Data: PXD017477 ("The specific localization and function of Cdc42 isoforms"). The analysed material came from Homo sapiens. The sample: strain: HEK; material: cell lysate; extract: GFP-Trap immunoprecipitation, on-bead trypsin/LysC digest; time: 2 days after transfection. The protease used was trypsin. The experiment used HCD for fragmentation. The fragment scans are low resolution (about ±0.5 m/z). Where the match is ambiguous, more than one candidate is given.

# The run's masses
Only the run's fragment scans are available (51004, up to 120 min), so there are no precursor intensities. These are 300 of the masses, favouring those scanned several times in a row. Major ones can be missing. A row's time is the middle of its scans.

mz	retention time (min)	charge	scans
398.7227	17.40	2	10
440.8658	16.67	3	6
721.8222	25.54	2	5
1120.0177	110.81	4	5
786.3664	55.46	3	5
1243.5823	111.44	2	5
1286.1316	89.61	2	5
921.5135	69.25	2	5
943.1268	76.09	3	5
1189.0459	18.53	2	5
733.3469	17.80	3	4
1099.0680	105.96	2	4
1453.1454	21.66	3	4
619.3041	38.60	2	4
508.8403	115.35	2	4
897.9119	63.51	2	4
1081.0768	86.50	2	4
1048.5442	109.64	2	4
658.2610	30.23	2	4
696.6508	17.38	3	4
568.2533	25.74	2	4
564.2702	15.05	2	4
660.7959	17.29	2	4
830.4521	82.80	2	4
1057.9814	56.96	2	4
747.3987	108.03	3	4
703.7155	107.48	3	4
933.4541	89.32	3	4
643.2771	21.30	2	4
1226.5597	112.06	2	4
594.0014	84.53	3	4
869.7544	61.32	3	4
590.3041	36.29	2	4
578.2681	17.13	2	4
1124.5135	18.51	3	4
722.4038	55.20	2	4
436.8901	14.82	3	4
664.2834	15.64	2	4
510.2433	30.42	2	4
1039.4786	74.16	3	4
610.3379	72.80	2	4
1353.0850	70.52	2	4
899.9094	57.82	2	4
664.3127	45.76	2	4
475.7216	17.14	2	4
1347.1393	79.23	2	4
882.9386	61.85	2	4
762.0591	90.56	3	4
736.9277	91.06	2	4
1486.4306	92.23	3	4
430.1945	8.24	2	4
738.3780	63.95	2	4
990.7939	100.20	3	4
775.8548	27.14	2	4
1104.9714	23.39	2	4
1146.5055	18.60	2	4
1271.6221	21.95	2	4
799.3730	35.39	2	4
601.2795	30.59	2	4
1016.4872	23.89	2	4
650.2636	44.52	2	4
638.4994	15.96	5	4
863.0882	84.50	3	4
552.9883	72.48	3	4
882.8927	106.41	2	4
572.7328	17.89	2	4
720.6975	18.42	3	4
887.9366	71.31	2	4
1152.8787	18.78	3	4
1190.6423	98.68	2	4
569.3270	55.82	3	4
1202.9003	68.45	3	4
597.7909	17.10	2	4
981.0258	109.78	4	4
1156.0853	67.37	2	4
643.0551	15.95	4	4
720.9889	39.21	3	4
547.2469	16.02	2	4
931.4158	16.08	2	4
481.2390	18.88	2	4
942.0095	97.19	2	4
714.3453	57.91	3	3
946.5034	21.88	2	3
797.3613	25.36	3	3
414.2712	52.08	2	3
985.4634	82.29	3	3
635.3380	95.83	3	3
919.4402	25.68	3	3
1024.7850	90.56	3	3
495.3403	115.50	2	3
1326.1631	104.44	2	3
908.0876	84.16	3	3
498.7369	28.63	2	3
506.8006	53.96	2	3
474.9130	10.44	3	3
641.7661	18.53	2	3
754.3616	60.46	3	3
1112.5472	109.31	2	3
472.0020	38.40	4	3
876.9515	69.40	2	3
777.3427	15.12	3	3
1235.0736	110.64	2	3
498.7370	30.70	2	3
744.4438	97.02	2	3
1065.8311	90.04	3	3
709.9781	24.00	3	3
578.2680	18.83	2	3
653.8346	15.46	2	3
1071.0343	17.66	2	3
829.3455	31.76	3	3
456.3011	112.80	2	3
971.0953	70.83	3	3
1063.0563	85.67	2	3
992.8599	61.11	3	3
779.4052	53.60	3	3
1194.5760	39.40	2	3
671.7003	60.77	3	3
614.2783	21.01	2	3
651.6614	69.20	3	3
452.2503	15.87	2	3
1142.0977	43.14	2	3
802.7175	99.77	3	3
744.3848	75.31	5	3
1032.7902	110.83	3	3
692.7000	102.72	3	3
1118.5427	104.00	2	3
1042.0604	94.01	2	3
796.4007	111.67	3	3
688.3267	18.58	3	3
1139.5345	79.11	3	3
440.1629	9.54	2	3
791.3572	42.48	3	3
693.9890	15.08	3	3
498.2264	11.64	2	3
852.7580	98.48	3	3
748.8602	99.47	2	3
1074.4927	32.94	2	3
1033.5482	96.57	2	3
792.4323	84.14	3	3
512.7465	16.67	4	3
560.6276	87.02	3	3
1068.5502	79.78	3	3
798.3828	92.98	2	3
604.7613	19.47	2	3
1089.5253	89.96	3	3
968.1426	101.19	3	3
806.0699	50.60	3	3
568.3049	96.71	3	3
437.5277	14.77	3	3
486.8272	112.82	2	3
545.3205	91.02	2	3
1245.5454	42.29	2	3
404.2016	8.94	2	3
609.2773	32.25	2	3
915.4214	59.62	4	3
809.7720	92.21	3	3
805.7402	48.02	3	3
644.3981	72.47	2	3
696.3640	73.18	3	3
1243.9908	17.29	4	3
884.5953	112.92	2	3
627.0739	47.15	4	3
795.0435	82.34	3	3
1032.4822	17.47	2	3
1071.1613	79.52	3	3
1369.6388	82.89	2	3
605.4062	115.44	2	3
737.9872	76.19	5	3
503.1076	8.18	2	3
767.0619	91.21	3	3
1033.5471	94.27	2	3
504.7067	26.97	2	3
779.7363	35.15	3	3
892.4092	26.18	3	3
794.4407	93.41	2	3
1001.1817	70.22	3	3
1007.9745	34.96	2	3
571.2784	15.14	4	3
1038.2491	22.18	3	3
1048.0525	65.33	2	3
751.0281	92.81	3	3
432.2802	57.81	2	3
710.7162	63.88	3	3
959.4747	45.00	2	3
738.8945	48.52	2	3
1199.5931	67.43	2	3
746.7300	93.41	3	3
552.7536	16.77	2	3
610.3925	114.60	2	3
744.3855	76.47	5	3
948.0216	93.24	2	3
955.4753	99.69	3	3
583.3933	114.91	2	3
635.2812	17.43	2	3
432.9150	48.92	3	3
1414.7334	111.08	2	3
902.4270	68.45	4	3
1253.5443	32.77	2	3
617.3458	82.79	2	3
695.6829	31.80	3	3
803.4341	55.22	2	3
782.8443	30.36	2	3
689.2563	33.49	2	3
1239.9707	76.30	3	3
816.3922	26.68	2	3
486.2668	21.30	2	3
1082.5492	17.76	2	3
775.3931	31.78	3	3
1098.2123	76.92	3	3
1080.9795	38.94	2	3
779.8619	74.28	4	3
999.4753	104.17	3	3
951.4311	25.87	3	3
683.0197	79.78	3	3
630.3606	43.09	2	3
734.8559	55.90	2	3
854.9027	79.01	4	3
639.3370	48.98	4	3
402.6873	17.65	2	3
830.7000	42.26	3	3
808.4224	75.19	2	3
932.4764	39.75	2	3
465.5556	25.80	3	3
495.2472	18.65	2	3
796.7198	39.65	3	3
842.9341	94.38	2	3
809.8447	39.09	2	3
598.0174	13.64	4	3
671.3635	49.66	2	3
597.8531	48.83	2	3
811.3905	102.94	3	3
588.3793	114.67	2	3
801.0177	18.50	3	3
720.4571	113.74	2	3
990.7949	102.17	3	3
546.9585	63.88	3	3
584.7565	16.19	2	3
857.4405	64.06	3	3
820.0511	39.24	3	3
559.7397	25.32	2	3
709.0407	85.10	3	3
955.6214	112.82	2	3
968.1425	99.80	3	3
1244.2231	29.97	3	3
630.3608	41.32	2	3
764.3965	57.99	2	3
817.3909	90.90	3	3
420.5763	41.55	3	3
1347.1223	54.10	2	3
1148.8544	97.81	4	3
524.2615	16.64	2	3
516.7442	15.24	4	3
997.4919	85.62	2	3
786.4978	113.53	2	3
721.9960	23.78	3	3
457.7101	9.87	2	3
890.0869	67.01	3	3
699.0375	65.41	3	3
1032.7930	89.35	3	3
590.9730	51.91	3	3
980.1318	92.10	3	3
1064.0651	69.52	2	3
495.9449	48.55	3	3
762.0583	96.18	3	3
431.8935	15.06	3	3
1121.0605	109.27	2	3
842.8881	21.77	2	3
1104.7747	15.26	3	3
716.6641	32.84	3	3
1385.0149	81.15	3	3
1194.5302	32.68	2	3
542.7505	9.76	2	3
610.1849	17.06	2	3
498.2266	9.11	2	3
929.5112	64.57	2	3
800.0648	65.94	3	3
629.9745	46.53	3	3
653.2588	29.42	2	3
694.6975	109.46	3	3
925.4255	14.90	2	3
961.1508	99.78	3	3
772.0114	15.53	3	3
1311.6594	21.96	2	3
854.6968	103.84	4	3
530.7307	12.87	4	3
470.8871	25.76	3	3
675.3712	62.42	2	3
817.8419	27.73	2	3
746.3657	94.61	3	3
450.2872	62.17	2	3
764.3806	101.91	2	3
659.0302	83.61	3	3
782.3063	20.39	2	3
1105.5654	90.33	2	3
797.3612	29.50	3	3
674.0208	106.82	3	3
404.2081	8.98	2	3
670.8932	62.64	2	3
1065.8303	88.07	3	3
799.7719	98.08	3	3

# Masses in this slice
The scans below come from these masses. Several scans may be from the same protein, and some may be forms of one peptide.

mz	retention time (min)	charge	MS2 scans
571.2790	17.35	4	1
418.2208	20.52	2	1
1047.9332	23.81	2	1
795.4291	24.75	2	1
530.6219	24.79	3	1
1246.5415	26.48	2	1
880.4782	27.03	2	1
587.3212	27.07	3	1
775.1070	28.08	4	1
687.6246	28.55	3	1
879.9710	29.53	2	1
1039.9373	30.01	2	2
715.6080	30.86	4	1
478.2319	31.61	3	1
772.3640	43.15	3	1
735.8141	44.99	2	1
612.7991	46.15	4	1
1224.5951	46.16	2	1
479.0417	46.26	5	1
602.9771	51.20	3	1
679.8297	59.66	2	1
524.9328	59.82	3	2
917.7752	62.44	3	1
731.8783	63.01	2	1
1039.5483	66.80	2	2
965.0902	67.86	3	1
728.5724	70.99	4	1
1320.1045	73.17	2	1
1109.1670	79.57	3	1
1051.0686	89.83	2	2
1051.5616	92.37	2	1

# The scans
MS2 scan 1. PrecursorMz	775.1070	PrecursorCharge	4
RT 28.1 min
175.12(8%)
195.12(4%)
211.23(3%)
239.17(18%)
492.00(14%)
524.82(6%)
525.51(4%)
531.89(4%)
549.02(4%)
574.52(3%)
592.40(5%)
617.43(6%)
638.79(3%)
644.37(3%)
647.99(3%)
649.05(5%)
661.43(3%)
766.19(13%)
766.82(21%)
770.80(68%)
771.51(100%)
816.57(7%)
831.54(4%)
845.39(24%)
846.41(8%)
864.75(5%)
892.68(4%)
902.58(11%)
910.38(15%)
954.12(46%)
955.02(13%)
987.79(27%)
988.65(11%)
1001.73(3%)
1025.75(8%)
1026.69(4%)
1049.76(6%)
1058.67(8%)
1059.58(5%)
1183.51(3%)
Likeliest peptide: HTMHVGRGGDVFGDTSFLSNHGGSSGSTHR (0.99)
Fragment matches: 175.12 is y_1, 211.23 is a_2, 239.17 is b_2, 492.00 is y_10 2+, 524.82 is b_10 2+, 549.02 is y_11 2+, 574.52 is b_11 2+, 592.40 is y_12 2+, 644.37 is y_6, 647.99 is b_12 2+, 649.05 is y_13 2+, 766.19 is y_15 2+, 816.57 is y_16 2+, 831.54 is y_25 3+, 845.39 is y_9, 846.41 is y_9 13C, 902.58 is y_18 2+, 910.38 is y_27 3+, 954.12 is y_28 3+, 987.79 is y_29 3+, 1001.73 is b_19 2+, 1025.75 is y_20 2+, 1058.67 is b_20 2+, 1183.51 is y_12

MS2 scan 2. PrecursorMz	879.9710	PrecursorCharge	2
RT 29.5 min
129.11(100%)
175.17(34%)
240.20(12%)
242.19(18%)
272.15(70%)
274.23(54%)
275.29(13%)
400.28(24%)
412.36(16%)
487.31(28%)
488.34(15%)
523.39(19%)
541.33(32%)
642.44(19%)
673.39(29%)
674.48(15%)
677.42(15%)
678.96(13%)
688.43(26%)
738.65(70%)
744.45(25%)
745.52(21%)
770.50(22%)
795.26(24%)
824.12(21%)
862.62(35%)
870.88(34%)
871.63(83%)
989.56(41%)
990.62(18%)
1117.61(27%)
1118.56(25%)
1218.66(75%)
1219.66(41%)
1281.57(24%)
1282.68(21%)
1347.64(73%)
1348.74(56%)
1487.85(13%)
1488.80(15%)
Likeliest peptide: LGLKETQNMAWSKPR (0.99)
Fragment matches: 175.17 is y_1, 272.15 is y_2, 400.28 is y_3, 412.36 is b_4, 487.31 is y_4, 523.39 is b_5-H2O, 541.33 is b_5, 642.44 is b_6, 673.39 is y_5, 738.65 is y_12 2+, 744.45 is y_6, 770.50 is b_7, 795.26 is y_13 2+, 870.88 is p-H2O 2+, 989.56 is y_8, 990.62 is y_8 13C, 1117.61 is y_9, 1218.66 is y_10, 1219.66 is y_10 13C, 1347.64 is y_11, 1348.74 is y_11 13C, 1487.85 is b_13

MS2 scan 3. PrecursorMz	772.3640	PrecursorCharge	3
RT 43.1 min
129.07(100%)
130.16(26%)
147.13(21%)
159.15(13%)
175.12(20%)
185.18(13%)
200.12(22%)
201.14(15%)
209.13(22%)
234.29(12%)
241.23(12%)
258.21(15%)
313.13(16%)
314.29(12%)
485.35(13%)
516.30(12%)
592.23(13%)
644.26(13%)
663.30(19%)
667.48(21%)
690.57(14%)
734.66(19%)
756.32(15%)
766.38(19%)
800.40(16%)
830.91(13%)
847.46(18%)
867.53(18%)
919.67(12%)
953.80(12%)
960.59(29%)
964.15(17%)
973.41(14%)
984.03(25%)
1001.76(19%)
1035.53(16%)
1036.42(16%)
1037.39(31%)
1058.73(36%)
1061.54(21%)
Likeliest peptide: AKLDNLDEEWATEHACQVSR (0.90)
Fragment matches: 159.15 is imm. W, 175.12 is y_1, 200.12 is b_2, 313.13 is b_3, 592.23 is y_5, 644.26 is y_11 2+, 663.30 is y_6, 766.38 is p-H2O 3+, 800.40 is y_7, 830.91 is y_14 2+, 1058.73 is y_18 2+

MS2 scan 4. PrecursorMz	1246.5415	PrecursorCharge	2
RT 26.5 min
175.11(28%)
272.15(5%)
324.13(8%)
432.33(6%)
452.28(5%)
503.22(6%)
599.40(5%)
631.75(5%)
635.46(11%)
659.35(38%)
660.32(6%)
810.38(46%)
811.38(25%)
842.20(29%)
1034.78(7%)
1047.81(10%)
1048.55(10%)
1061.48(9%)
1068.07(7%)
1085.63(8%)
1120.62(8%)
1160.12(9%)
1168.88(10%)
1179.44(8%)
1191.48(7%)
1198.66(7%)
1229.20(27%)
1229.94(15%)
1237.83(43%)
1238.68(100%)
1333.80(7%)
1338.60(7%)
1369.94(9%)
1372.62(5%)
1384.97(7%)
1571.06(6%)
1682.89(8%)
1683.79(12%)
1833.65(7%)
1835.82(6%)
Likeliest peptide: HWGAGWDGGHHYPEMDARQER (0.90)
Fragment matches: 175.11 is y_1, 324.13 is b_2, 432.33 is y_3, 452.28 is b_4, 659.35 is y_5, 660.32 is y_5 13C, 810.38 is b_7, 811.38 is b_7 13C, 842.20 is y_14 2+, 1047.81 is y_18-H2O 2+, 1061.48 is b_10, 1198.66 is b_11, 1237.83 is p-H2O 2+, 1682.89 is y_14, 1833.65 is b_16

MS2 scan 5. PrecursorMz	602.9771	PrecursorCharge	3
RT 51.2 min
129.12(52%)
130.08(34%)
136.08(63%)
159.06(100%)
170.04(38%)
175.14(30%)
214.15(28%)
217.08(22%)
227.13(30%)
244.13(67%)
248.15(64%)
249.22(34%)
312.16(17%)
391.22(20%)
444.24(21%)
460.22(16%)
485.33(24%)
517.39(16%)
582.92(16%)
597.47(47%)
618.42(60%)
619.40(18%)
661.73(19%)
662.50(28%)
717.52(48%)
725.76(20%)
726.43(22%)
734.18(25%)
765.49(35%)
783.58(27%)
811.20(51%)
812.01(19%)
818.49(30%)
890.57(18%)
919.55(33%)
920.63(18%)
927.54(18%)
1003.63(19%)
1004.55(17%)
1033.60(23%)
Likeliest peptide: WGIQSAMNTSIVRDTK (0.99)
Fragment matches: 129.12 is y_1-H2O, 159.06 is imm. W, 244.13 is b_2, 248.15 is y_2, 460.22 is y_8 2+, 485.33 is b_4, 517.39 is y_9 2+, 582.92 is y_10 2+, 618.42 is y_5, 619.40 is y_5 13C, 661.73 is y_12 2+, 725.76 is y_13 2+, 811.20 is y_15 2+, 818.49 is y_7, 919.55 is y_8, 920.63 is y_8 13C, 1033.60 is y_9

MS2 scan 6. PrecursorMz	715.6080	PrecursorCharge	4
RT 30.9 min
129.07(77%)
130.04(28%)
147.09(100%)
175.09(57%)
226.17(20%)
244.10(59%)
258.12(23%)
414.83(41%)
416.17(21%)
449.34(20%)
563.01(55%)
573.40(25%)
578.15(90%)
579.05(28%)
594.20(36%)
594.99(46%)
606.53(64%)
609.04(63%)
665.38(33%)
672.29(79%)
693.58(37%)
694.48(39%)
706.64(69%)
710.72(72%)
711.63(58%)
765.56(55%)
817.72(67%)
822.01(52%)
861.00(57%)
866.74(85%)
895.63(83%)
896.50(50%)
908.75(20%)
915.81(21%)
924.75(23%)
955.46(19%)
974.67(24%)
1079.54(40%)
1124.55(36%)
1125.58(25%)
Likeliest peptide: unassigned

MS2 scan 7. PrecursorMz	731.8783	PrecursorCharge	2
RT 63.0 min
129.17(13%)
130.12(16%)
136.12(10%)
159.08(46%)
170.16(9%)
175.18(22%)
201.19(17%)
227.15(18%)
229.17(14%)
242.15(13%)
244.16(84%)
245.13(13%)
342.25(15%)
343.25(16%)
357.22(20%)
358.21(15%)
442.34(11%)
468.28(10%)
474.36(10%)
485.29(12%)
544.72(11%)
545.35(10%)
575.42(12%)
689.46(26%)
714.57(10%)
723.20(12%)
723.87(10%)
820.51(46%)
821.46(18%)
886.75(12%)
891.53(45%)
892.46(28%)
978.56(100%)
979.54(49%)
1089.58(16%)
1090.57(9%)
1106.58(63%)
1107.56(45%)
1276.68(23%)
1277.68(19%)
Relative to scan 5, the neutral mass is about 344.17 Da lighter. Shared peaks include scan 5's b_2 and b_4. Moved by the same mass: that scan's y_7 to 474.36 (y_4 here), y_8 to 575.42 (y_5 here), y_9 to 689.46 (y_6 here).
Likeliest peptide: WGIQSAMNTSIVR (0.99)
Fragment matches: 175.18 is y_1, 227.15 is b_2-NH3, 244.16 is b_2, 357.22 is b_3, 468.28 is b_4-NH3, 474.36 is y_4, 485.29 is b_4, 575.42 is y_5, 689.46 is y_6, 723.20 is p-H2O 2+, 820.51 is y_7, 821.46 is y_7 13C, 891.53 is y_8, 892.46 is y_8 13C, 978.56 is y_9, 979.54 is y_9 13C, 1089.58 is y_10-NH3, 1090.57 is y_10-NH3 13C, 1106.58 is y_10, 1107.56 is y_10 13C, 1276.68 is y_12, 1277.68 is y_12 13C

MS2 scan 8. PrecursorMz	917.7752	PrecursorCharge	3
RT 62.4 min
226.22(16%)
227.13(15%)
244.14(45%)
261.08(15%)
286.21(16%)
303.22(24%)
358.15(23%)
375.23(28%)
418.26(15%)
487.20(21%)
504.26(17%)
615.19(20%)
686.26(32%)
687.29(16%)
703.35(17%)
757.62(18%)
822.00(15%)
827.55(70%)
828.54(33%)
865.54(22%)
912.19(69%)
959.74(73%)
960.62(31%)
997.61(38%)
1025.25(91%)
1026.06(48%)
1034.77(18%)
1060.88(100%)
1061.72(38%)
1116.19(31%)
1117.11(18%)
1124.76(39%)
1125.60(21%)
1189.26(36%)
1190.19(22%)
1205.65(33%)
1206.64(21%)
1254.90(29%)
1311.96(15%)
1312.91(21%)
Likeliest peptide: QDMEQAMTSSEMANSLGLPALKDRK (0.99)
Fragment matches: 244.14 is b_2, 286.21 is y_2-NH3, 303.22 is y_2, 358.15 is b_3-NH3, 375.23 is b_3, 418.26 is y_3, 487.20 is b_4-NH3, 504.26 is b_4, 615.19 is b_5-NH3, 686.26 is b_6-NH3, 687.29 is b_6-NH3 13C, 703.35 is b_6, 757.62 is y_14 2+, 822.00 is y_15 2+, 827.55 is y_7, 828.54 is y_7 13C, 865.54 is y_16 2+, 912.19 is p-H2O 3+, 959.74 is y_18 2+, 997.61 is y_9, 1025.25 is y_19 2+, 1060.88 is y_20 2+, 1124.76 is y_21 2+, 1189.26 is y_22 2+, 1254.90 is y_23 2+, 1311.96 is y_24 2+ or y_12

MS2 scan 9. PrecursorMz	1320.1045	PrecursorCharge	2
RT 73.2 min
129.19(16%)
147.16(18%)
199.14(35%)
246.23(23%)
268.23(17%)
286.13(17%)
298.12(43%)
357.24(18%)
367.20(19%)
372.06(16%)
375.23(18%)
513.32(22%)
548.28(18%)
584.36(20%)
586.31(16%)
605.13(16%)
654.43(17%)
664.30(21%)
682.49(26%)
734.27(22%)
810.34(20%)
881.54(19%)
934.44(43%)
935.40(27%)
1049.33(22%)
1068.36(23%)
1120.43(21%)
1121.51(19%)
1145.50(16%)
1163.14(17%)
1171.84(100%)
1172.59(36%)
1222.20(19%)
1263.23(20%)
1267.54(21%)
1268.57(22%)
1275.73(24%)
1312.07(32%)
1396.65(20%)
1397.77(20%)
Likeliest peptide: TPVPSTVQANTFEFADAEEDDEVK (0.99)
Fragment matches: 129.19 is y_1-H2O, 147.16 is y_1, 199.14 is b_2, 246.23 is y_2, 298.12 is b_3, 357.24 is y_3-H2O, 367.20 is a_4, 375.23 is y_3, 605.13 is y_5, 654.43 is a_7, 664.30 is b_7-H2O, 682.49 is b_7, 734.27 is y_6, 810.34 is b_8, 881.54 is b_9, 934.44 is y_8, 935.40 is y_8 13C, 1049.33 is y_9, 1120.43 is y_10, 1171.84 is y_21 2+, 1267.54 is y_11, 1312.07 is p-NH3 2+, 1396.65 is y_12, 1397.77 is y_12 13C

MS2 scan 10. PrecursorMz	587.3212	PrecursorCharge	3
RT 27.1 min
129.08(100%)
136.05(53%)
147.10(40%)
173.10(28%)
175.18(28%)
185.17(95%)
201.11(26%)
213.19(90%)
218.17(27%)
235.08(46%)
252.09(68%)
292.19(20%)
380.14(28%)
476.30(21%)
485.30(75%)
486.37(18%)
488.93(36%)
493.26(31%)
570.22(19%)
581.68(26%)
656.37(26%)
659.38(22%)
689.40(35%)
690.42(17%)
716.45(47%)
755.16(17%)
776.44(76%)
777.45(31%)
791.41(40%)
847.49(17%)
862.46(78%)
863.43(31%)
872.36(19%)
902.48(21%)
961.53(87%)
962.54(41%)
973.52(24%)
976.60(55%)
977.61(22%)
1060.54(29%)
Likeliest peptide: NHQLYKPYTNGIIAK (0.99)
Fragment matches: 129.08 is y_1-H2O, 136.05 is imm. Y, 147.10 is y_1, 201.11 is y_2-NH3, 218.17 is y_2, 235.08 is b_2-NH3, 252.09 is b_2, 380.14 is b_3, 476.30 is b_4-NH3, 488.93 is y_9 2+, 493.26 is b_4, 581.68 is p-H2O 3+, 656.37 is b_5, 716.45 is y_7, 755.16 is y_13 2+, 976.60 is y_9, 977.61 is y_9 13C

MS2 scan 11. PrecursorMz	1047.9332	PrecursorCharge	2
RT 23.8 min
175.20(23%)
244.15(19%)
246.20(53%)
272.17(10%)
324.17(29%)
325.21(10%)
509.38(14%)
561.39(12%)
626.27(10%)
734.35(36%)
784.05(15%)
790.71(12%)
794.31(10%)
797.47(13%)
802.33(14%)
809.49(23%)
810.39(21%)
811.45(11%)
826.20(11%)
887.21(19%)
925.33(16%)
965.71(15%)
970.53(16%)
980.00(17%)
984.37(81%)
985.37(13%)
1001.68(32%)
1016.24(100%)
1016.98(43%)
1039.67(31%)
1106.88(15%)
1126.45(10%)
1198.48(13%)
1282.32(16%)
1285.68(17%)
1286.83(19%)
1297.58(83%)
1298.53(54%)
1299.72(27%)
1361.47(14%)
Relative to scan 4, this peptide measures about 397.22 Da lighter. Recurring here: scan 4's b_2, b_7, b_11 and y_1. Shifted by that mass: scan 4's y_14 to 1285.68 (y_11 here).
Likeliest peptide: HWGAGWDGGHHYPEM(+15.99)DAR (0.90)
Fragment matches: 175.20 is y_1, 246.20 is y_2, 324.17 is b_2, 509.38 is b_5, 734.35 is y_6, 794.31 is b_14 2+ or y_13 2+, 810.39 is b_7, 811.45 is b_7 13C, 970.53 is y_17-H2O 2+, 1198.48 is b_11, 1285.68 is y_11, 1361.47 is b_12

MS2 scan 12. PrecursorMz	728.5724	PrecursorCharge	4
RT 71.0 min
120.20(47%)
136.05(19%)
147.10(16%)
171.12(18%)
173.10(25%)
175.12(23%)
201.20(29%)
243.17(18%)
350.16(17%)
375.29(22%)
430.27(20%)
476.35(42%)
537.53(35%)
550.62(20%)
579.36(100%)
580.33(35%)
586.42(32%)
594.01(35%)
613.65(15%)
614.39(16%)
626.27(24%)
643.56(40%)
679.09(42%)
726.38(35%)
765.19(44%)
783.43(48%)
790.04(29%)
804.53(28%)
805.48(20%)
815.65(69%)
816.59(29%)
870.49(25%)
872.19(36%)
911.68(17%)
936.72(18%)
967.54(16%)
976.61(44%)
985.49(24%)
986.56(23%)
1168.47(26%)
Likeliest peptide: LSFDSSPTSSTDGHSSYGLDSGFCTISR (0.90)
Fragment matches: 120.20 is imm. F, 136.05 is imm. Y, 173.10 is a_2, 175.12 is y_1, 201.20 is b_2, 375.29 is y_3, 476.35 is y_4, 579.36 is y_5, 580.33 is y_5 13C, 726.38 is y_6, 783.43 is y_7, 815.65 is y_15 2+, 870.49 is y_8, 967.54 is y_9-H2O, 985.49 is y_9

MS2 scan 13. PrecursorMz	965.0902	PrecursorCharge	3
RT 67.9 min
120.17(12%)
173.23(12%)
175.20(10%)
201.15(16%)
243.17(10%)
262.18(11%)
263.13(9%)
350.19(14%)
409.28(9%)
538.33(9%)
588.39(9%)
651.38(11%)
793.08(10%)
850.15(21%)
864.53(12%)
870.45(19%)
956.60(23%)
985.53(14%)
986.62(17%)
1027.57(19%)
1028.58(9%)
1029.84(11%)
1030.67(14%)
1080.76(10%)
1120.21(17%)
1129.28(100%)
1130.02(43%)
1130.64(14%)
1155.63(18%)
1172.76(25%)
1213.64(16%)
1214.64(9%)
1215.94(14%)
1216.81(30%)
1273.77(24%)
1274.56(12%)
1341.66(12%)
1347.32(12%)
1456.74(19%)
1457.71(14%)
Likeliest peptide: LSFDSSPTSSTD[-18.0106]GHSSYGLDSGFCTISR (0.10); LSFDSSPTSSTDGHS[-18.0106]SYGLDSGFCTISR (0.10); LSFDSSPTSSTDGHSS[-18.0106]YGLDSGFCTISR (0.05); LSFDSSPTSS[-18.0106]TDGHSSYGLDSGFCTISR (0.05); something unlisted (0.70)
Fragment matches, assuming the first: 120.17 is imm. F, 173.23 is a_2, 175.20 is y_1, 201.15 is b_2, 262.18 is y_2, 870.45 is y_8, 985.53 is y_9, 986.62 is y_19 2+, 1029.84 is y_20 2+, 1080.76 is y_21 2+, 1120.21 is y_22-H2O 2+, 1129.28 is y_22 2+, 1155.63 is y_11, 1172.76 is y_23 2+, 1215.94 is y_24 2+, 1273.77 is y_25 2+, 1347.32 is y_26 2+

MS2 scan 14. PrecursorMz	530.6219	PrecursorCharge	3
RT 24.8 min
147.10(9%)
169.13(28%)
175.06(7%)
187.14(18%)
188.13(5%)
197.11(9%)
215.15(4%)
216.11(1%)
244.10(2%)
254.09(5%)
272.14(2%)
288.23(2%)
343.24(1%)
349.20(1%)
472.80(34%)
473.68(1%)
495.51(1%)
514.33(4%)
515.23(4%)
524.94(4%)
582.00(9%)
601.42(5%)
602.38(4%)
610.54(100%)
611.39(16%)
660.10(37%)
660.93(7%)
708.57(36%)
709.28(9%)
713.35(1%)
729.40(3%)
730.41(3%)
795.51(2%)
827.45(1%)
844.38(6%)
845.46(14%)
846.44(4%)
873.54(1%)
Likeliest peptide: SSPVGGGPRGPAGPALGR (0.90)
Fragment matches: 147.10 is a_2, 215.15 is y_2-NH3, 254.09 is b_3-H2O, 272.14 is b_3, 472.80 is y_16 3+, 514.33 is a_7, 582.00 is y_13 2+, 601.42 is y_14-H2O 2+, 610.54 is y_14 2+, 660.10 is y_15 2+, 708.57 is y_16 2+ or b_17 2+

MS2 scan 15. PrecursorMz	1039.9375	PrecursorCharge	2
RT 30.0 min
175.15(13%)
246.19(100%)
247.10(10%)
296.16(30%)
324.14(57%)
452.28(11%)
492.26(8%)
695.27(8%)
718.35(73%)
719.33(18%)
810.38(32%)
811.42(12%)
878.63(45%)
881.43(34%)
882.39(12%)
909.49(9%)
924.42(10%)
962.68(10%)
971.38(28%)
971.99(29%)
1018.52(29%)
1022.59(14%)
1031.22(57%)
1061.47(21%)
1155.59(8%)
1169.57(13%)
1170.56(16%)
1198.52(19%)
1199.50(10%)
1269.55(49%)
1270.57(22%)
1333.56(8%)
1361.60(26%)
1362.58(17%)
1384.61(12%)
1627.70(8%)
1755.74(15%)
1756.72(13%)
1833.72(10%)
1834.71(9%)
Relative to scan 11, this peptide measures about 15.99 Da lighter. The peaks in common include that scan's b_2, b_7, b_11, b_12, y_1 and y_2. Shifted by that mass: scan 11's y_6 to 718.35, y_11 to 1269.55.
Likeliest peptide: HWGAGWDGGHHYPEMDAR (0.99)
Fragment matches: 175.15 is y_1, 246.19 is y_2, 296.16 is a_2, 324.14 is b_2, 452.28 is b_4, 492.26 is y_4, 695.27 is b_6, 718.35 is y_6, 719.33 is y_6 13C, 810.38 is b_7, 811.42 is b_7 13C, 878.63 is y_16 2+, 881.43 is y_7, 882.39 is y_7 13C, 924.42 is b_9, 962.68 is y_17-H2O 2+, 971.38 is y_17 2+, 1018.52 is y_8, 1031.22 is p-H2O 2+, 1061.47 is b_10, 1155.59 is y_9, 1170.56 is a_11, 1198.52 is b_11, 1199.50 is b_11 13C, 1269.55 is y_11, 1270.57 is y_11 13C, 1333.56 is a_12, 1361.60 is b_12, 1362.58 is b_12 13C, 1384.61 is y_12, 1627.70 is y_14, 1755.74 is y_16, 1756.72 is y_16 13C, 1833.72 is b_16, 1834.71 is b_16 13C

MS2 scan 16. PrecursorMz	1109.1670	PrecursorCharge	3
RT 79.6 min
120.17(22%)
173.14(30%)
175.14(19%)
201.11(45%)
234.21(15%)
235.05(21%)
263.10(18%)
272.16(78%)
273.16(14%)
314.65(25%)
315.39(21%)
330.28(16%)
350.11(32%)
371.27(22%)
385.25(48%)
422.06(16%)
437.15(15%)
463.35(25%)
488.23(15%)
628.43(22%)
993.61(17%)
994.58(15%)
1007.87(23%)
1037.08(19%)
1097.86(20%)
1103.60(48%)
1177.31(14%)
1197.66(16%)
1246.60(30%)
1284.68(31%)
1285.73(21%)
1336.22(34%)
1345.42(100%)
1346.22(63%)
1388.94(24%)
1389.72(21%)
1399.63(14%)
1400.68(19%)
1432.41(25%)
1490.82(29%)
Likeliest peptide: LSFDSSPTSSTDGHSSYGLDSGFC[+47.9847]TISRLPR (0.35); something unlisted (0.65)
Fragment matches: 120.17 is imm. F, 173.14 is a_2, 175.14 is y_1, 201.11 is b_2, 272.16 is y_2, 314.65 is y_5 2+, 330.28 is b_3-H2O, 371.27 is y_6 2+, 385.25 is y_3, 422.06 is y_7 2+, 463.35 is b_4, 628.43 is y_5, 993.61 is y_8, 1197.66 is y_10, 1284.68 is y_11, 1285.73 is y_11 13C, 1336.22 is y_25-H2O 2+, 1345.42 is y_25 2+, 1388.94 is y_26 2+, 1399.63 is y_12, 1432.41 is y_27 2+

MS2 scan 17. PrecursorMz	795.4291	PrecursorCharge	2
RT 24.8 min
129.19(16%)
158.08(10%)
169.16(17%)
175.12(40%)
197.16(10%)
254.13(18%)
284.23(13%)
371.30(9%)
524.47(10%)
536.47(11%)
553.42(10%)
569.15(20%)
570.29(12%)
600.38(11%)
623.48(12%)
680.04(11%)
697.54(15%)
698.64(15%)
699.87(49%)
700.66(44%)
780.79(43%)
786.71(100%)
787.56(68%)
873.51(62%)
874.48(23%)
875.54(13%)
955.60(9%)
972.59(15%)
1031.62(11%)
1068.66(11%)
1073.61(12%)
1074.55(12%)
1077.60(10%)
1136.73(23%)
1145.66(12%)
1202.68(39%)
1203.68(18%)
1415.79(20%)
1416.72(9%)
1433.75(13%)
Likeliest peptide: SSPVGGGPRGPAGPALGR (0.98)
Fragment matches: 158.08 is y_1-NH3 or b_2-NH3, 175.12 is y_1 or b_2, 254.13 is b_3-H2O, 371.30 is b_4, 553.42 is y_12 2+ or y_6-NH3, 623.48 is y_7-H2O or b_15 2+, 680.04 is b_16 2+, 786.71 is p-H2O 2+, 1031.62 is y_11-NH3, 1077.60 is b_13, 1145.66 is y_13-NH3, 1202.68 is y_14-NH3, 1203.68 is y_14-NH3 13C, 1415.79 is y_16 or b_17

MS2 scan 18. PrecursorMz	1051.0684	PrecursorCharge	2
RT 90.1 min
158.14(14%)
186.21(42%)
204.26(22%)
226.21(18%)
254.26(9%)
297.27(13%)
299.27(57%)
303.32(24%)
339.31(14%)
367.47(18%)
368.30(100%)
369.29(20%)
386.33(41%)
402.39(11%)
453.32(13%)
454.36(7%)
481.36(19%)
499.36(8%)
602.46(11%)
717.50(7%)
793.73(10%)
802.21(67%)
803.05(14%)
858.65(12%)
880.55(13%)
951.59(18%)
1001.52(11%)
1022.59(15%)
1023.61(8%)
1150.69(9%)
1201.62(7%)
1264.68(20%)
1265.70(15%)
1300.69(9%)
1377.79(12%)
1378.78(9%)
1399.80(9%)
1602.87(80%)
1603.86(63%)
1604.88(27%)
Likeliest peptide: NAISLPQLNQAAYDSLVVGK (0.99)
Fragment matches: 158.14 is a_2, 186.21 is b_2 or y_2-H2O, 204.26 is y_2, 299.27 is b_3, 303.32 is y_3, 368.30 is b_4-H2O, 386.33 is b_4, 402.39 is y_4, 481.36 is b_5-H2O, 499.36 is b_5, 602.46 is y_6, 717.50 is y_7, 802.21 is y_15 2+, 858.65 is y_16 2+, 880.55 is y_8, 951.59 is y_9 or b_9, 1022.59 is y_10, 1023.61 is y_10 13C, 1150.69 is y_11 or b_11, 1264.68 is y_12, 1265.70 is y_12 13C, 1377.79 is y_13, 1378.78 is y_13 13C, 1602.87 is y_15, 1603.86 is y_15 13C

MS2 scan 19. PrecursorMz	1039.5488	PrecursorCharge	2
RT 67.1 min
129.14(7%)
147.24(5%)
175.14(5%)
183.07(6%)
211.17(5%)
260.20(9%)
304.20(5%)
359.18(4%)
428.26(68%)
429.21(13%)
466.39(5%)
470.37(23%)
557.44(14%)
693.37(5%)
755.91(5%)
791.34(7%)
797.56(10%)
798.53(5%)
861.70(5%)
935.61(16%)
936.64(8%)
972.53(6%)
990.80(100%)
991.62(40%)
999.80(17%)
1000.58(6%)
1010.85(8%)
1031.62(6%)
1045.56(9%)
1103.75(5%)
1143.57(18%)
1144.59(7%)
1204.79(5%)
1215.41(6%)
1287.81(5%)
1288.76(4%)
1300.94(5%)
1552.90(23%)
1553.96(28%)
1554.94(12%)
Likeliest peptide: RMAS(+79.97)PPAPSPAPPAISPIIK (0.90)
Fragment matches: 147.24 is y_1, 260.20 is y_2 or a_2, 359.18 is b_3, 428.26 is b_4-H3PO4, 429.21 is b_4-H3PO4 13C, 470.37 is y_4, 557.44 is y_5, 693.37 is b_7-H3PO4, 755.91 is b_16-H3PO4 2+, 791.34 is b_7, 935.61 is y_9, 936.64 is y_9 13C, 990.80 is p-H3PO4 2+, 1045.56 is b_11-H3PO4, 1103.75 is y_11, 1143.57 is b_11, 1144.59 is b_11 13C, 1287.81 is y_13, 1288.76 is y_13 13C, 1552.90 is y_16

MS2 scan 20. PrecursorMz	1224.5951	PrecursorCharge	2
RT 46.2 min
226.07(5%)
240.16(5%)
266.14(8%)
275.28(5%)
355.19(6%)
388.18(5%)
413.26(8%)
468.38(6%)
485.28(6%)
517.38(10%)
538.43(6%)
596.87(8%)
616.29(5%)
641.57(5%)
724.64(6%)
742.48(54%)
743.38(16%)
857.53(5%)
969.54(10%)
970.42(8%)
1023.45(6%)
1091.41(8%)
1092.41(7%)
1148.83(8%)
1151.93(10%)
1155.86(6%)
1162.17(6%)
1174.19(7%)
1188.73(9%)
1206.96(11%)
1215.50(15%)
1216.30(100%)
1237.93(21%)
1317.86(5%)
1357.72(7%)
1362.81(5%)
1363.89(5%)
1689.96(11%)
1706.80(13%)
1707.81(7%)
Likeliest peptide: QHFISFDTDRSGTVDPQELQK (0.90)
Fragment matches: 266.14 is b_2, 275.28 is y_2, 388.18 is y_3, 413.26 is b_3, 517.38 is y_4, 742.48 is y_6, 1091.41 is b_9, 1092.41 is b_9 13C, 1151.93 is b_20 2+ or y_20-H2O 2+, 1215.50 is p-H2O 2+, 1357.72 is y_12, 1689.96 is b_15-NH3, 1706.80 is b_15, 1707.81 is b_15 13C

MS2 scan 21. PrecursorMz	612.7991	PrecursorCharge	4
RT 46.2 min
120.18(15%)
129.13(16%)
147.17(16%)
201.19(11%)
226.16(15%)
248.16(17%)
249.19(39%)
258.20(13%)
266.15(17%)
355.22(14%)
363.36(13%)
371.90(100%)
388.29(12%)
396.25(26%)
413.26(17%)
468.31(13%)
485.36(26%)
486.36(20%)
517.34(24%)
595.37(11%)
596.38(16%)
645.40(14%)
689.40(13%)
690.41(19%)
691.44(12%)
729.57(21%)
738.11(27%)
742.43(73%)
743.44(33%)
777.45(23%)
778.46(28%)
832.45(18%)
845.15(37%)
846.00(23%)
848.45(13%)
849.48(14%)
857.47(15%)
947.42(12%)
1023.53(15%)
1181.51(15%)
Same neutral mass as scan 20, in a different charge state and at about the same time. The peaks in common include scan 20's b_2, b_3, y_3, y_4 and y_6.
Likeliest peptide: QHFISFDTDRSGTVDPQELQK (0.90)
Fragment matches: 120.18 is imm. F, 129.13 is y_1-H2O, 147.17 is y_1, 248.16 is b_2-H2O, 249.19 is b_2-NH3, 258.20 is y_2-NH3, 266.15 is b_2, 371.90 is y_6 2+, 388.29 is y_3, 396.25 is b_3-NH3, 413.26 is b_3, 517.34 is y_4, 595.37 is b_5-H2O, 645.40 is y_5, 738.11 is b_13-H2O 2+, 742.43 is y_6, 743.44 is y_6 13C, 778.46 is y_14-H2O 2+, 845.15 is y_15 2+, 857.47 is y_7

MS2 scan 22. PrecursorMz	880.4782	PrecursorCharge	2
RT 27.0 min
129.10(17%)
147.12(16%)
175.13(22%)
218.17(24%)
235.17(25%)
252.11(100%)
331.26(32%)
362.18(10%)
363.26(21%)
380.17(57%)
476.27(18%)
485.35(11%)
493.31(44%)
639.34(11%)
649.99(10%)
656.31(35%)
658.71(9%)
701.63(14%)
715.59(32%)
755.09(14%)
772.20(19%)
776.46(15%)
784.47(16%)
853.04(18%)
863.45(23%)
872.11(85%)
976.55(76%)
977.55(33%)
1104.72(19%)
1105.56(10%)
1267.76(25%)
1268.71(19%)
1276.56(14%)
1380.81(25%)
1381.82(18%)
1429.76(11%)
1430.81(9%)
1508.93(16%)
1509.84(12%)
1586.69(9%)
Same neutral mass as scan 10, in a different charge state and at about the same time. Shared peaks include that scan's b_2, b_3, b_4, b_5, y_1, y_2, y_9 and y_13 2+.
Likeliest peptide: NHQLYKPYTNGIIAK (0.99)
Fragment matches: 129.10 is y_1-H2O, 147.12 is y_1, 218.17 is y_2, 235.17 is b_2-NH3, 252.11 is b_2, 331.26 is y_3, 362.18 is b_3-H2O, 363.26 is b_3-NH3, 380.17 is b_3, 476.27 is b_4-NH3, 493.31 is b_4, 639.34 is b_5-NH3, 656.31 is b_5, 715.59 is b_12 2+, 755.09 is y_13 2+, 772.20 is b_13 2+, 784.47 is b_6, 863.45 is b_7-H2O, 976.55 is y_9, 977.55 is y_9 13C, 1104.72 is y_10, 1105.56 is y_10 13C, 1267.76 is y_11, 1268.71 is y_11 13C, 1380.81 is y_12, 1381.82 is y_12 13C, 1429.76 is b_12, 1430.81 is b_12 13C, 1508.93 is y_13, 1509.84 is y_13 13C

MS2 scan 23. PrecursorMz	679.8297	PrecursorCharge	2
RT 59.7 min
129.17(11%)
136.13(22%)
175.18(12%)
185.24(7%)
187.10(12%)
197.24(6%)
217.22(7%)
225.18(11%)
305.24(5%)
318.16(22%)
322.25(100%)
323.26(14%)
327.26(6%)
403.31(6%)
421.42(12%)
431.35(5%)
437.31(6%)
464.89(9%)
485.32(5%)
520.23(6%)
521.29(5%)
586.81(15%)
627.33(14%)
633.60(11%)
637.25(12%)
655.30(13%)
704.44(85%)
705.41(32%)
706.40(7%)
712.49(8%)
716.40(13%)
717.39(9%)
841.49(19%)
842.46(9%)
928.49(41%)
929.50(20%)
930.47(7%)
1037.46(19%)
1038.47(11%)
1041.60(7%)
Likeliest peptide: ADMISHPLGDFR (0.99)
Fragment matches: 175.18 is y_1, 187.10 is b_2, 305.24 is y_2-NH3, 318.16 is b_3, 322.25 is y_2, 403.31 is a_4, 421.42 is y_7 2+, 431.35 is b_4, 437.31 is y_3, 464.89 is y_8 2+, 586.81 is y_10 2+, 627.33 is a_6, 637.25 is b_6-H2O, 655.30 is b_6, 704.44 is y_6, 705.41 is y_6 13C, 841.49 is y_7, 842.46 is y_7 13C, 928.49 is y_8, 929.50 is y_8 13C, 1037.46 is b_10, 1038.47 is b_10 13C, 1041.60 is y_9

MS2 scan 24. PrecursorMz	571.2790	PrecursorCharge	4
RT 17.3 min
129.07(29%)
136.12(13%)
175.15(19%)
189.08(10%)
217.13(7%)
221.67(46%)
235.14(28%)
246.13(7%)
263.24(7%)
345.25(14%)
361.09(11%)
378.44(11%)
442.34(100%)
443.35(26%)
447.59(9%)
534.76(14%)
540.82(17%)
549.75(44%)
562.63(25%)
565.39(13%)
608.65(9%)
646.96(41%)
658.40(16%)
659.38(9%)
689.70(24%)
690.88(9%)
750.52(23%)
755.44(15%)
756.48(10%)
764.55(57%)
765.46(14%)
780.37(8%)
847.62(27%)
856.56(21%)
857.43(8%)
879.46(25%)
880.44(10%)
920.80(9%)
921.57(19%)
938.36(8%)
Likeliest peptide: SEKPHDRDRDGSFPSEPGLR (0.99)
Fragment matches: 175.15 is y_1, 189.08 is a_2, 217.13 is b_2, 221.67 is b_4 2+ or y_4 2+, 345.25 is y_3 or b_3, 378.44 is y_7 2+, 442.34 is y_4, 443.35 is y_4 13C, 646.96 is y_17 3+ or b_17 3+, 658.40 is y_6, 689.70 is y_18 3+, 755.44 is y_7, 764.55 is b_13 2+, 847.62 is b_15-H2O 2+, 856.56 is b_15 2+, 920.80 is y_16 2+ or b_16 2+

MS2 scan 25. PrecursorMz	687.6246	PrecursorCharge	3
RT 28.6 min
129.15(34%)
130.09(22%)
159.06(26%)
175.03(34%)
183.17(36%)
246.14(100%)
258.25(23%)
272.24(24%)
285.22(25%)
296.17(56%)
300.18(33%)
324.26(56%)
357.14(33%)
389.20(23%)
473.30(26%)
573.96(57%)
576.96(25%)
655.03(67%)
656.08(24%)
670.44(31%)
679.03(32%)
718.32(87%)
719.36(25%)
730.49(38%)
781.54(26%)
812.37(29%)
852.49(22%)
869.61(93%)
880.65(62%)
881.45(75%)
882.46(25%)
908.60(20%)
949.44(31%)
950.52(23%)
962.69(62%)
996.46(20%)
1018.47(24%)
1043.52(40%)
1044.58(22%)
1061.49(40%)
Likeliest peptide: HWGAGWD(-18.01)GGHHYPEMDAR (0.30); something unlisted (0.70)
Fragment matches: 159.06 is imm. W, 175.03 is y_1, 246.14 is y_2, 296.17 is a_2, 324.26 is b_2, 718.32 is y_6, 719.36 is y_6 13C, 869.61 is y_16 2+, 881.45 is y_7, 882.46 is y_7 13C, 908.60 is b_16 2+, 962.69 is y_17 2+, 1018.47 is y_8, 1043.52 is b_10, 1044.58 is b_10 13C

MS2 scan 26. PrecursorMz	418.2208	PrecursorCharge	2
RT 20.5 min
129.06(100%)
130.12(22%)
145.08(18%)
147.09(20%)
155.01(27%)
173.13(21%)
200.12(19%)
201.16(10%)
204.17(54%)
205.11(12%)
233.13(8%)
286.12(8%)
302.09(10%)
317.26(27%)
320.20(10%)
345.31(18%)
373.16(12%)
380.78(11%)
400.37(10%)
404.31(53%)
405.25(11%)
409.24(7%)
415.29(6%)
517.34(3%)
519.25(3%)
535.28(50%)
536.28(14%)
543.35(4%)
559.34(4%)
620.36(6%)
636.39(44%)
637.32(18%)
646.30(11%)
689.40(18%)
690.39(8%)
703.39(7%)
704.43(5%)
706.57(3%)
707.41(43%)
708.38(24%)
Likeliest peptide: GAATMSLGK (0.99)
Fragment matches: 129.06 is b_2, 147.09 is y_1, 200.12 is b_3, 204.17 is y_2, 317.26 is y_3, 404.31 is y_4, 405.25 is y_4 13C, 409.24 is p-H2O 2+, 517.34 is y_5-H2O, 519.25 is b_6, 535.28 is y_5, 536.28 is y_5 13C, 636.39 is y_6, 637.32 is y_6 13C, 689.40 is b_8, 707.41 is y_7, 708.38 is y_7 13C

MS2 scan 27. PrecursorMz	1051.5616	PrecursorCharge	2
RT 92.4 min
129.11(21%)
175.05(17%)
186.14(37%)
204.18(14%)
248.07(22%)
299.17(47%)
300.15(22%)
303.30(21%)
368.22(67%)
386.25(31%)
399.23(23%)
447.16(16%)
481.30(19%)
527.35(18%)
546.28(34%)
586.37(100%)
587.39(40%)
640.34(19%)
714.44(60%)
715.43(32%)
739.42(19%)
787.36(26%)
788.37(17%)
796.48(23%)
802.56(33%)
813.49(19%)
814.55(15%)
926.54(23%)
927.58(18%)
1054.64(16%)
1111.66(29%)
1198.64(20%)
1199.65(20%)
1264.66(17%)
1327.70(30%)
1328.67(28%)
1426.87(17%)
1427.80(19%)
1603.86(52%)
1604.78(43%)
Against scan 18, the neutral mass is about 0.99 Da heavier. Recurring here: that scan's b_3, b_4, y_2, y_3, y_12 and y_15 2+.
Likeliest peptide: NAISLPQ(+0.98)LNQAAYDSLVVGK (0.75); NAISLPQLN(+0.98)QAAYDSLVVGK (0.05); NAISLPQLNQ(+0.98)AAYDSLVVGK (0.05); something unlisted (0.15)
Fragment matches, assuming the first: 129.11 is y_1-H2O, 186.14 is b_2, 204.18 is y_2, 299.17 is b_3, 303.30 is y_3, 368.22 is b_4-H2O, 386.25 is b_4, 481.30 is b_5-H2O, 802.56 is y_15 2+, 1264.66 is y_12, 1603.86 is y_15, 1604.78 is y_15 13C

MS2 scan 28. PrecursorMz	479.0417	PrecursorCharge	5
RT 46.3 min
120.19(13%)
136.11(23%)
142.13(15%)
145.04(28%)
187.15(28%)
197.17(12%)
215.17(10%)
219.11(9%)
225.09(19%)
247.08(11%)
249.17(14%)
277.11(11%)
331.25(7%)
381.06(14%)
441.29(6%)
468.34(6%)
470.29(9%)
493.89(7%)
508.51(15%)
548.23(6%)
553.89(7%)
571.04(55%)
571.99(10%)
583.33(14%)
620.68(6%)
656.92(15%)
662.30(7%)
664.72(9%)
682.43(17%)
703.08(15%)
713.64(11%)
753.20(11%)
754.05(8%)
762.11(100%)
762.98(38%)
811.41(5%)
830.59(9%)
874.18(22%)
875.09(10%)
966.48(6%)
Likeliest peptide: LTADMISHPLGDFRHTMHVGR (0.99)
Fragment matches: 120.19 is imm. F, 187.15 is a_2, 197.17 is b_2-H2O, 215.17 is b_2, 331.25 is y_3, 468.34 is y_4, 508.51 is y_13 3+, 571.04 is y_9 2+, 583.33 is y_15 3+, 620.68 is y_16 3+, 656.92 is y_11 2+, 664.72 is y_17 3+, 682.43 is y_6-H2O, 713.64 is y_12 2+, 762.11 is y_13 2+, 830.59 is y_14 2+, 874.18 is y_15 2+, 966.48 is b_9

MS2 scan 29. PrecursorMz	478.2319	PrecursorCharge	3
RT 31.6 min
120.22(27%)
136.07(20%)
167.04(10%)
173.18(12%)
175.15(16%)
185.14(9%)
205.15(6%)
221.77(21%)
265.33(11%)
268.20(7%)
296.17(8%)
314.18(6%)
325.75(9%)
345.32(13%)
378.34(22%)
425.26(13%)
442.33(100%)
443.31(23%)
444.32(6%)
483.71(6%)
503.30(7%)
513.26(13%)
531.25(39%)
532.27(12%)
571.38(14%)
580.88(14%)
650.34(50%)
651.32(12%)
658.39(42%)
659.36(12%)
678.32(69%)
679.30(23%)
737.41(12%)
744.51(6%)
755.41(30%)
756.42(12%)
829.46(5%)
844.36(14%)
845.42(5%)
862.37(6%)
Against scan 24, the neutral mass is about 849.41 Da lighter. Shared peaks include scan 24's y_1, y_4, y_6, y_7 and y_7 2+.
Likeliest peptide: DRDGSFPSEPGLR (0.99)
Fragment matches: 120.22 is imm. F, 173.18 is y_3 2+, 175.15 is y_1, 221.77 is y_4 2+, 345.32 is y_3, 378.34 is y_7 2+, 425.26 is y_4-NH3, 442.33 is y_4, 443.31 is y_4 13C, 503.30 is a_5, 513.26 is b_5-H2O, 531.25 is b_5, 532.27 is b_5 13C, 571.38 is y_5, 650.34 is y_12-H2O 2+ or a_6, 658.39 is y_6, 678.32 is b_6, 679.30 is b_6 13C, 737.41 is y_7-H2O, 755.41 is y_7, 756.42 is y_7 13C, 844.36 is b_8-H2O, 862.37 is b_8

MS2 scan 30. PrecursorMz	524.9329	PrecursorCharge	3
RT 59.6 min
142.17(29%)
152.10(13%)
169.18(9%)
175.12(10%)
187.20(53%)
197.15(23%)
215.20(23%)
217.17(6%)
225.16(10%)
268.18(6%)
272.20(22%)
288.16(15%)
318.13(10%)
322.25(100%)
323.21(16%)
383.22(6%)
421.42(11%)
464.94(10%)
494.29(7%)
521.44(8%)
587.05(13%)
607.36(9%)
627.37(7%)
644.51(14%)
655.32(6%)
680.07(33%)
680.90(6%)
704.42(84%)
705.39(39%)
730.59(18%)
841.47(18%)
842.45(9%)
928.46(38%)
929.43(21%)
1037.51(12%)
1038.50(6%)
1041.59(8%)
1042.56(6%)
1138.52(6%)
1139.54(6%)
Compared with scan 23, this peptide measures about 214.13 Da heavier. Shared peaks include scan 23's y_2, y_6, y_7, y_7 2+, y_8, y_8 2+, y_9 and y_10 2+.
Likeliest peptide: LTADMISHPLGDFR (0.99)
Fragment matches: 175.12 is y_1, 187.20 is a_2, 197.15 is b_2-H2O, 215.20 is b_2, 268.18 is b_3-H2O, 322.25 is y_2, 383.22 is b_4-H2O, 421.42 is y_7 2+, 464.94 is y_8 2+, 494.29 is y_4, 521.44 is y_9 2+, 587.05 is y_10 2+, 607.36 is y_5, 627.37 is b_6-H2O, 644.51 is y_11 2+, 680.07 is y_12 2+, 704.42 is y_6, 705.39 is y_6 13C, 730.59 is y_13 2+, 841.47 is y_7, 842.45 is y_7 13C, 928.46 is y_8, 929.43 is y_8 13C, 1041.59 is y_9, 1042.56 is y_9 13C

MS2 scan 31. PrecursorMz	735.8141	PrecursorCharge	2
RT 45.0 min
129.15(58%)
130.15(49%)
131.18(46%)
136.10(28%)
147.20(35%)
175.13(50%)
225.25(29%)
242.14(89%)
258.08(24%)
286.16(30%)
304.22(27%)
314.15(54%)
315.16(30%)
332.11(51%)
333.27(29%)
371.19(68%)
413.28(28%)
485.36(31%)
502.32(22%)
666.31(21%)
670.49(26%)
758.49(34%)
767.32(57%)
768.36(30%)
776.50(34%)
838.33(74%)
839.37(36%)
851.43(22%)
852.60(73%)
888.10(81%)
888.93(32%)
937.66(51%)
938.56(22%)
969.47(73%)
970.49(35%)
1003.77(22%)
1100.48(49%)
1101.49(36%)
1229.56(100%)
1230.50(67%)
Likeliest peptide: LQEMMATMCQER (0.90)
Fragment matches: 175.13 is y_1, 225.25 is b_2-NH3, 242.14 is b_2, 304.22 is y_2, 371.19 is b_3, 485.36 is y_8 2+, 502.32 is b_4, 666.31 is y_5, 670.49 is y_11-H2O 2+, 767.32 is y_6, 768.36 is y_6 13C, 838.33 is y_7, 839.37 is y_7 13C, 969.47 is y_8, 970.49 is y_8 13C, 1100.48 is y_9, 1101.49 is y_9 13C, 1229.56 is y_10, 1230.50 is y_10 13C

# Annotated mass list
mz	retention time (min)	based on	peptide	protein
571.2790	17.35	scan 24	SEKPHDRDRDGSFPSEPGLR	CDC42EP1
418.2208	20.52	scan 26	GAATMSLGK	CDC42EP1
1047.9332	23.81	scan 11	HWGAGWDGGHHYPEM(+15.99)DAR	CDC42EP1
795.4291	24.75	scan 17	SSPVGGGPRGPAGPALGR	CDC42EP1
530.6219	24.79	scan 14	SSPVGGGPRGPAGPALGR	CDC42EP1
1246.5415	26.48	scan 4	HWGAGWDGGHHYPEMDARQER	CDC42EP1
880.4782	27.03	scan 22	NHQLYKPYTNGIIAK	GPAT4
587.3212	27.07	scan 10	NHQLYKPYTNGIIAK	GPAT4
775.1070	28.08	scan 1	HTMHVGRGGDVFGDTSFLSNHGGSSGSTHR	CDC42EP1
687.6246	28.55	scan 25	HWGAGWD(-18.01)GGHHYPEMDAR (only a guess)	CDC42EP1, if the peptide is right
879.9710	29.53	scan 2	LGLKETQNMAWSKPR	TIMM23
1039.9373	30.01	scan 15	HWGAGWDGGHHYPEMDAR	CDC42EP1
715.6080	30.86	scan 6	unknown	-
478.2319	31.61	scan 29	DRDGSFPSEPGLR	CDC42EP1
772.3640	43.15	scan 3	AKLDNLDEEWATEHACQVSR	ODR4
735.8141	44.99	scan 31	LQEMMATMCQER	OSGEP
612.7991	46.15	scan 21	QHFISFDTDRSGTVDPQELQK	SRI
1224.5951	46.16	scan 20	QHFISFDTDRSGTVDPQELQK	SRI
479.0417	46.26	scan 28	LTADMISHPLGDFRHTMHVGR	CDC42EP1
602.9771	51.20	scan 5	WGIQSAMNTSIVRDTK	DNAJC11
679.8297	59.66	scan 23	ADMISHPLGDFR	CDC42EP1
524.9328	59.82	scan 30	LTADMISHPLGDFR	CDC42EP1
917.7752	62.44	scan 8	QDMEQAMTSSEMANSLGLPALKDRK	ARL1
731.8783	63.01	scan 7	WGIQSAMNTSIVR	DNAJC11
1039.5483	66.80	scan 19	RMAS(+79.97)PPAPSPAPPAISPIIK	CDC42EP1
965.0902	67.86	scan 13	LSFDSSPTSSTD[-18.0106]GHSSYGLDSGFCTISR (only a guess)	CDC42EP1, if the peptide is right
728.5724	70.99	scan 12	LSFDSSPTSSTDGHSSYGLDSGFCTISR	CDC42EP1
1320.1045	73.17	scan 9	TPVPSTVQANTFEFADAEEDDEVK	CDC42EP1
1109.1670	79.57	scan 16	LSFDSSPTSSTDGHSSYGLDSGFC[+47.9847]TISRLPR (only a guess)	CDC42EP1, if the peptide is right
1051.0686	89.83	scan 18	NAISLPQLNQAAYDSLVVGK	CDC42EP1
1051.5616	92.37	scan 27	NAISLPQ(+0.98)LNQAAYDSLVVGK (site uncertain)	CDC42EP1

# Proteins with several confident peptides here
- Scans 1, 4, 9, 11, 12, 14, 15, 17, 18, 19, 23, 24, 26, 27, 28, 29 and 30: 14 peptides of Cdc42 effector protein 1 (CDC42EP1, Q00587). These scans cover residues 9-17, 33-76, 98-165, 169-188, 302-340 and 367-390 of its 391 residues. Scans 13, 16 and 25 may belong here too.
- Scans 5 and 7: 2 peptides of DnaJ homolog subfamily C member 11 (DNAJC11, Q9NVH1). These scans cover residues 274-289 of its 559 residues.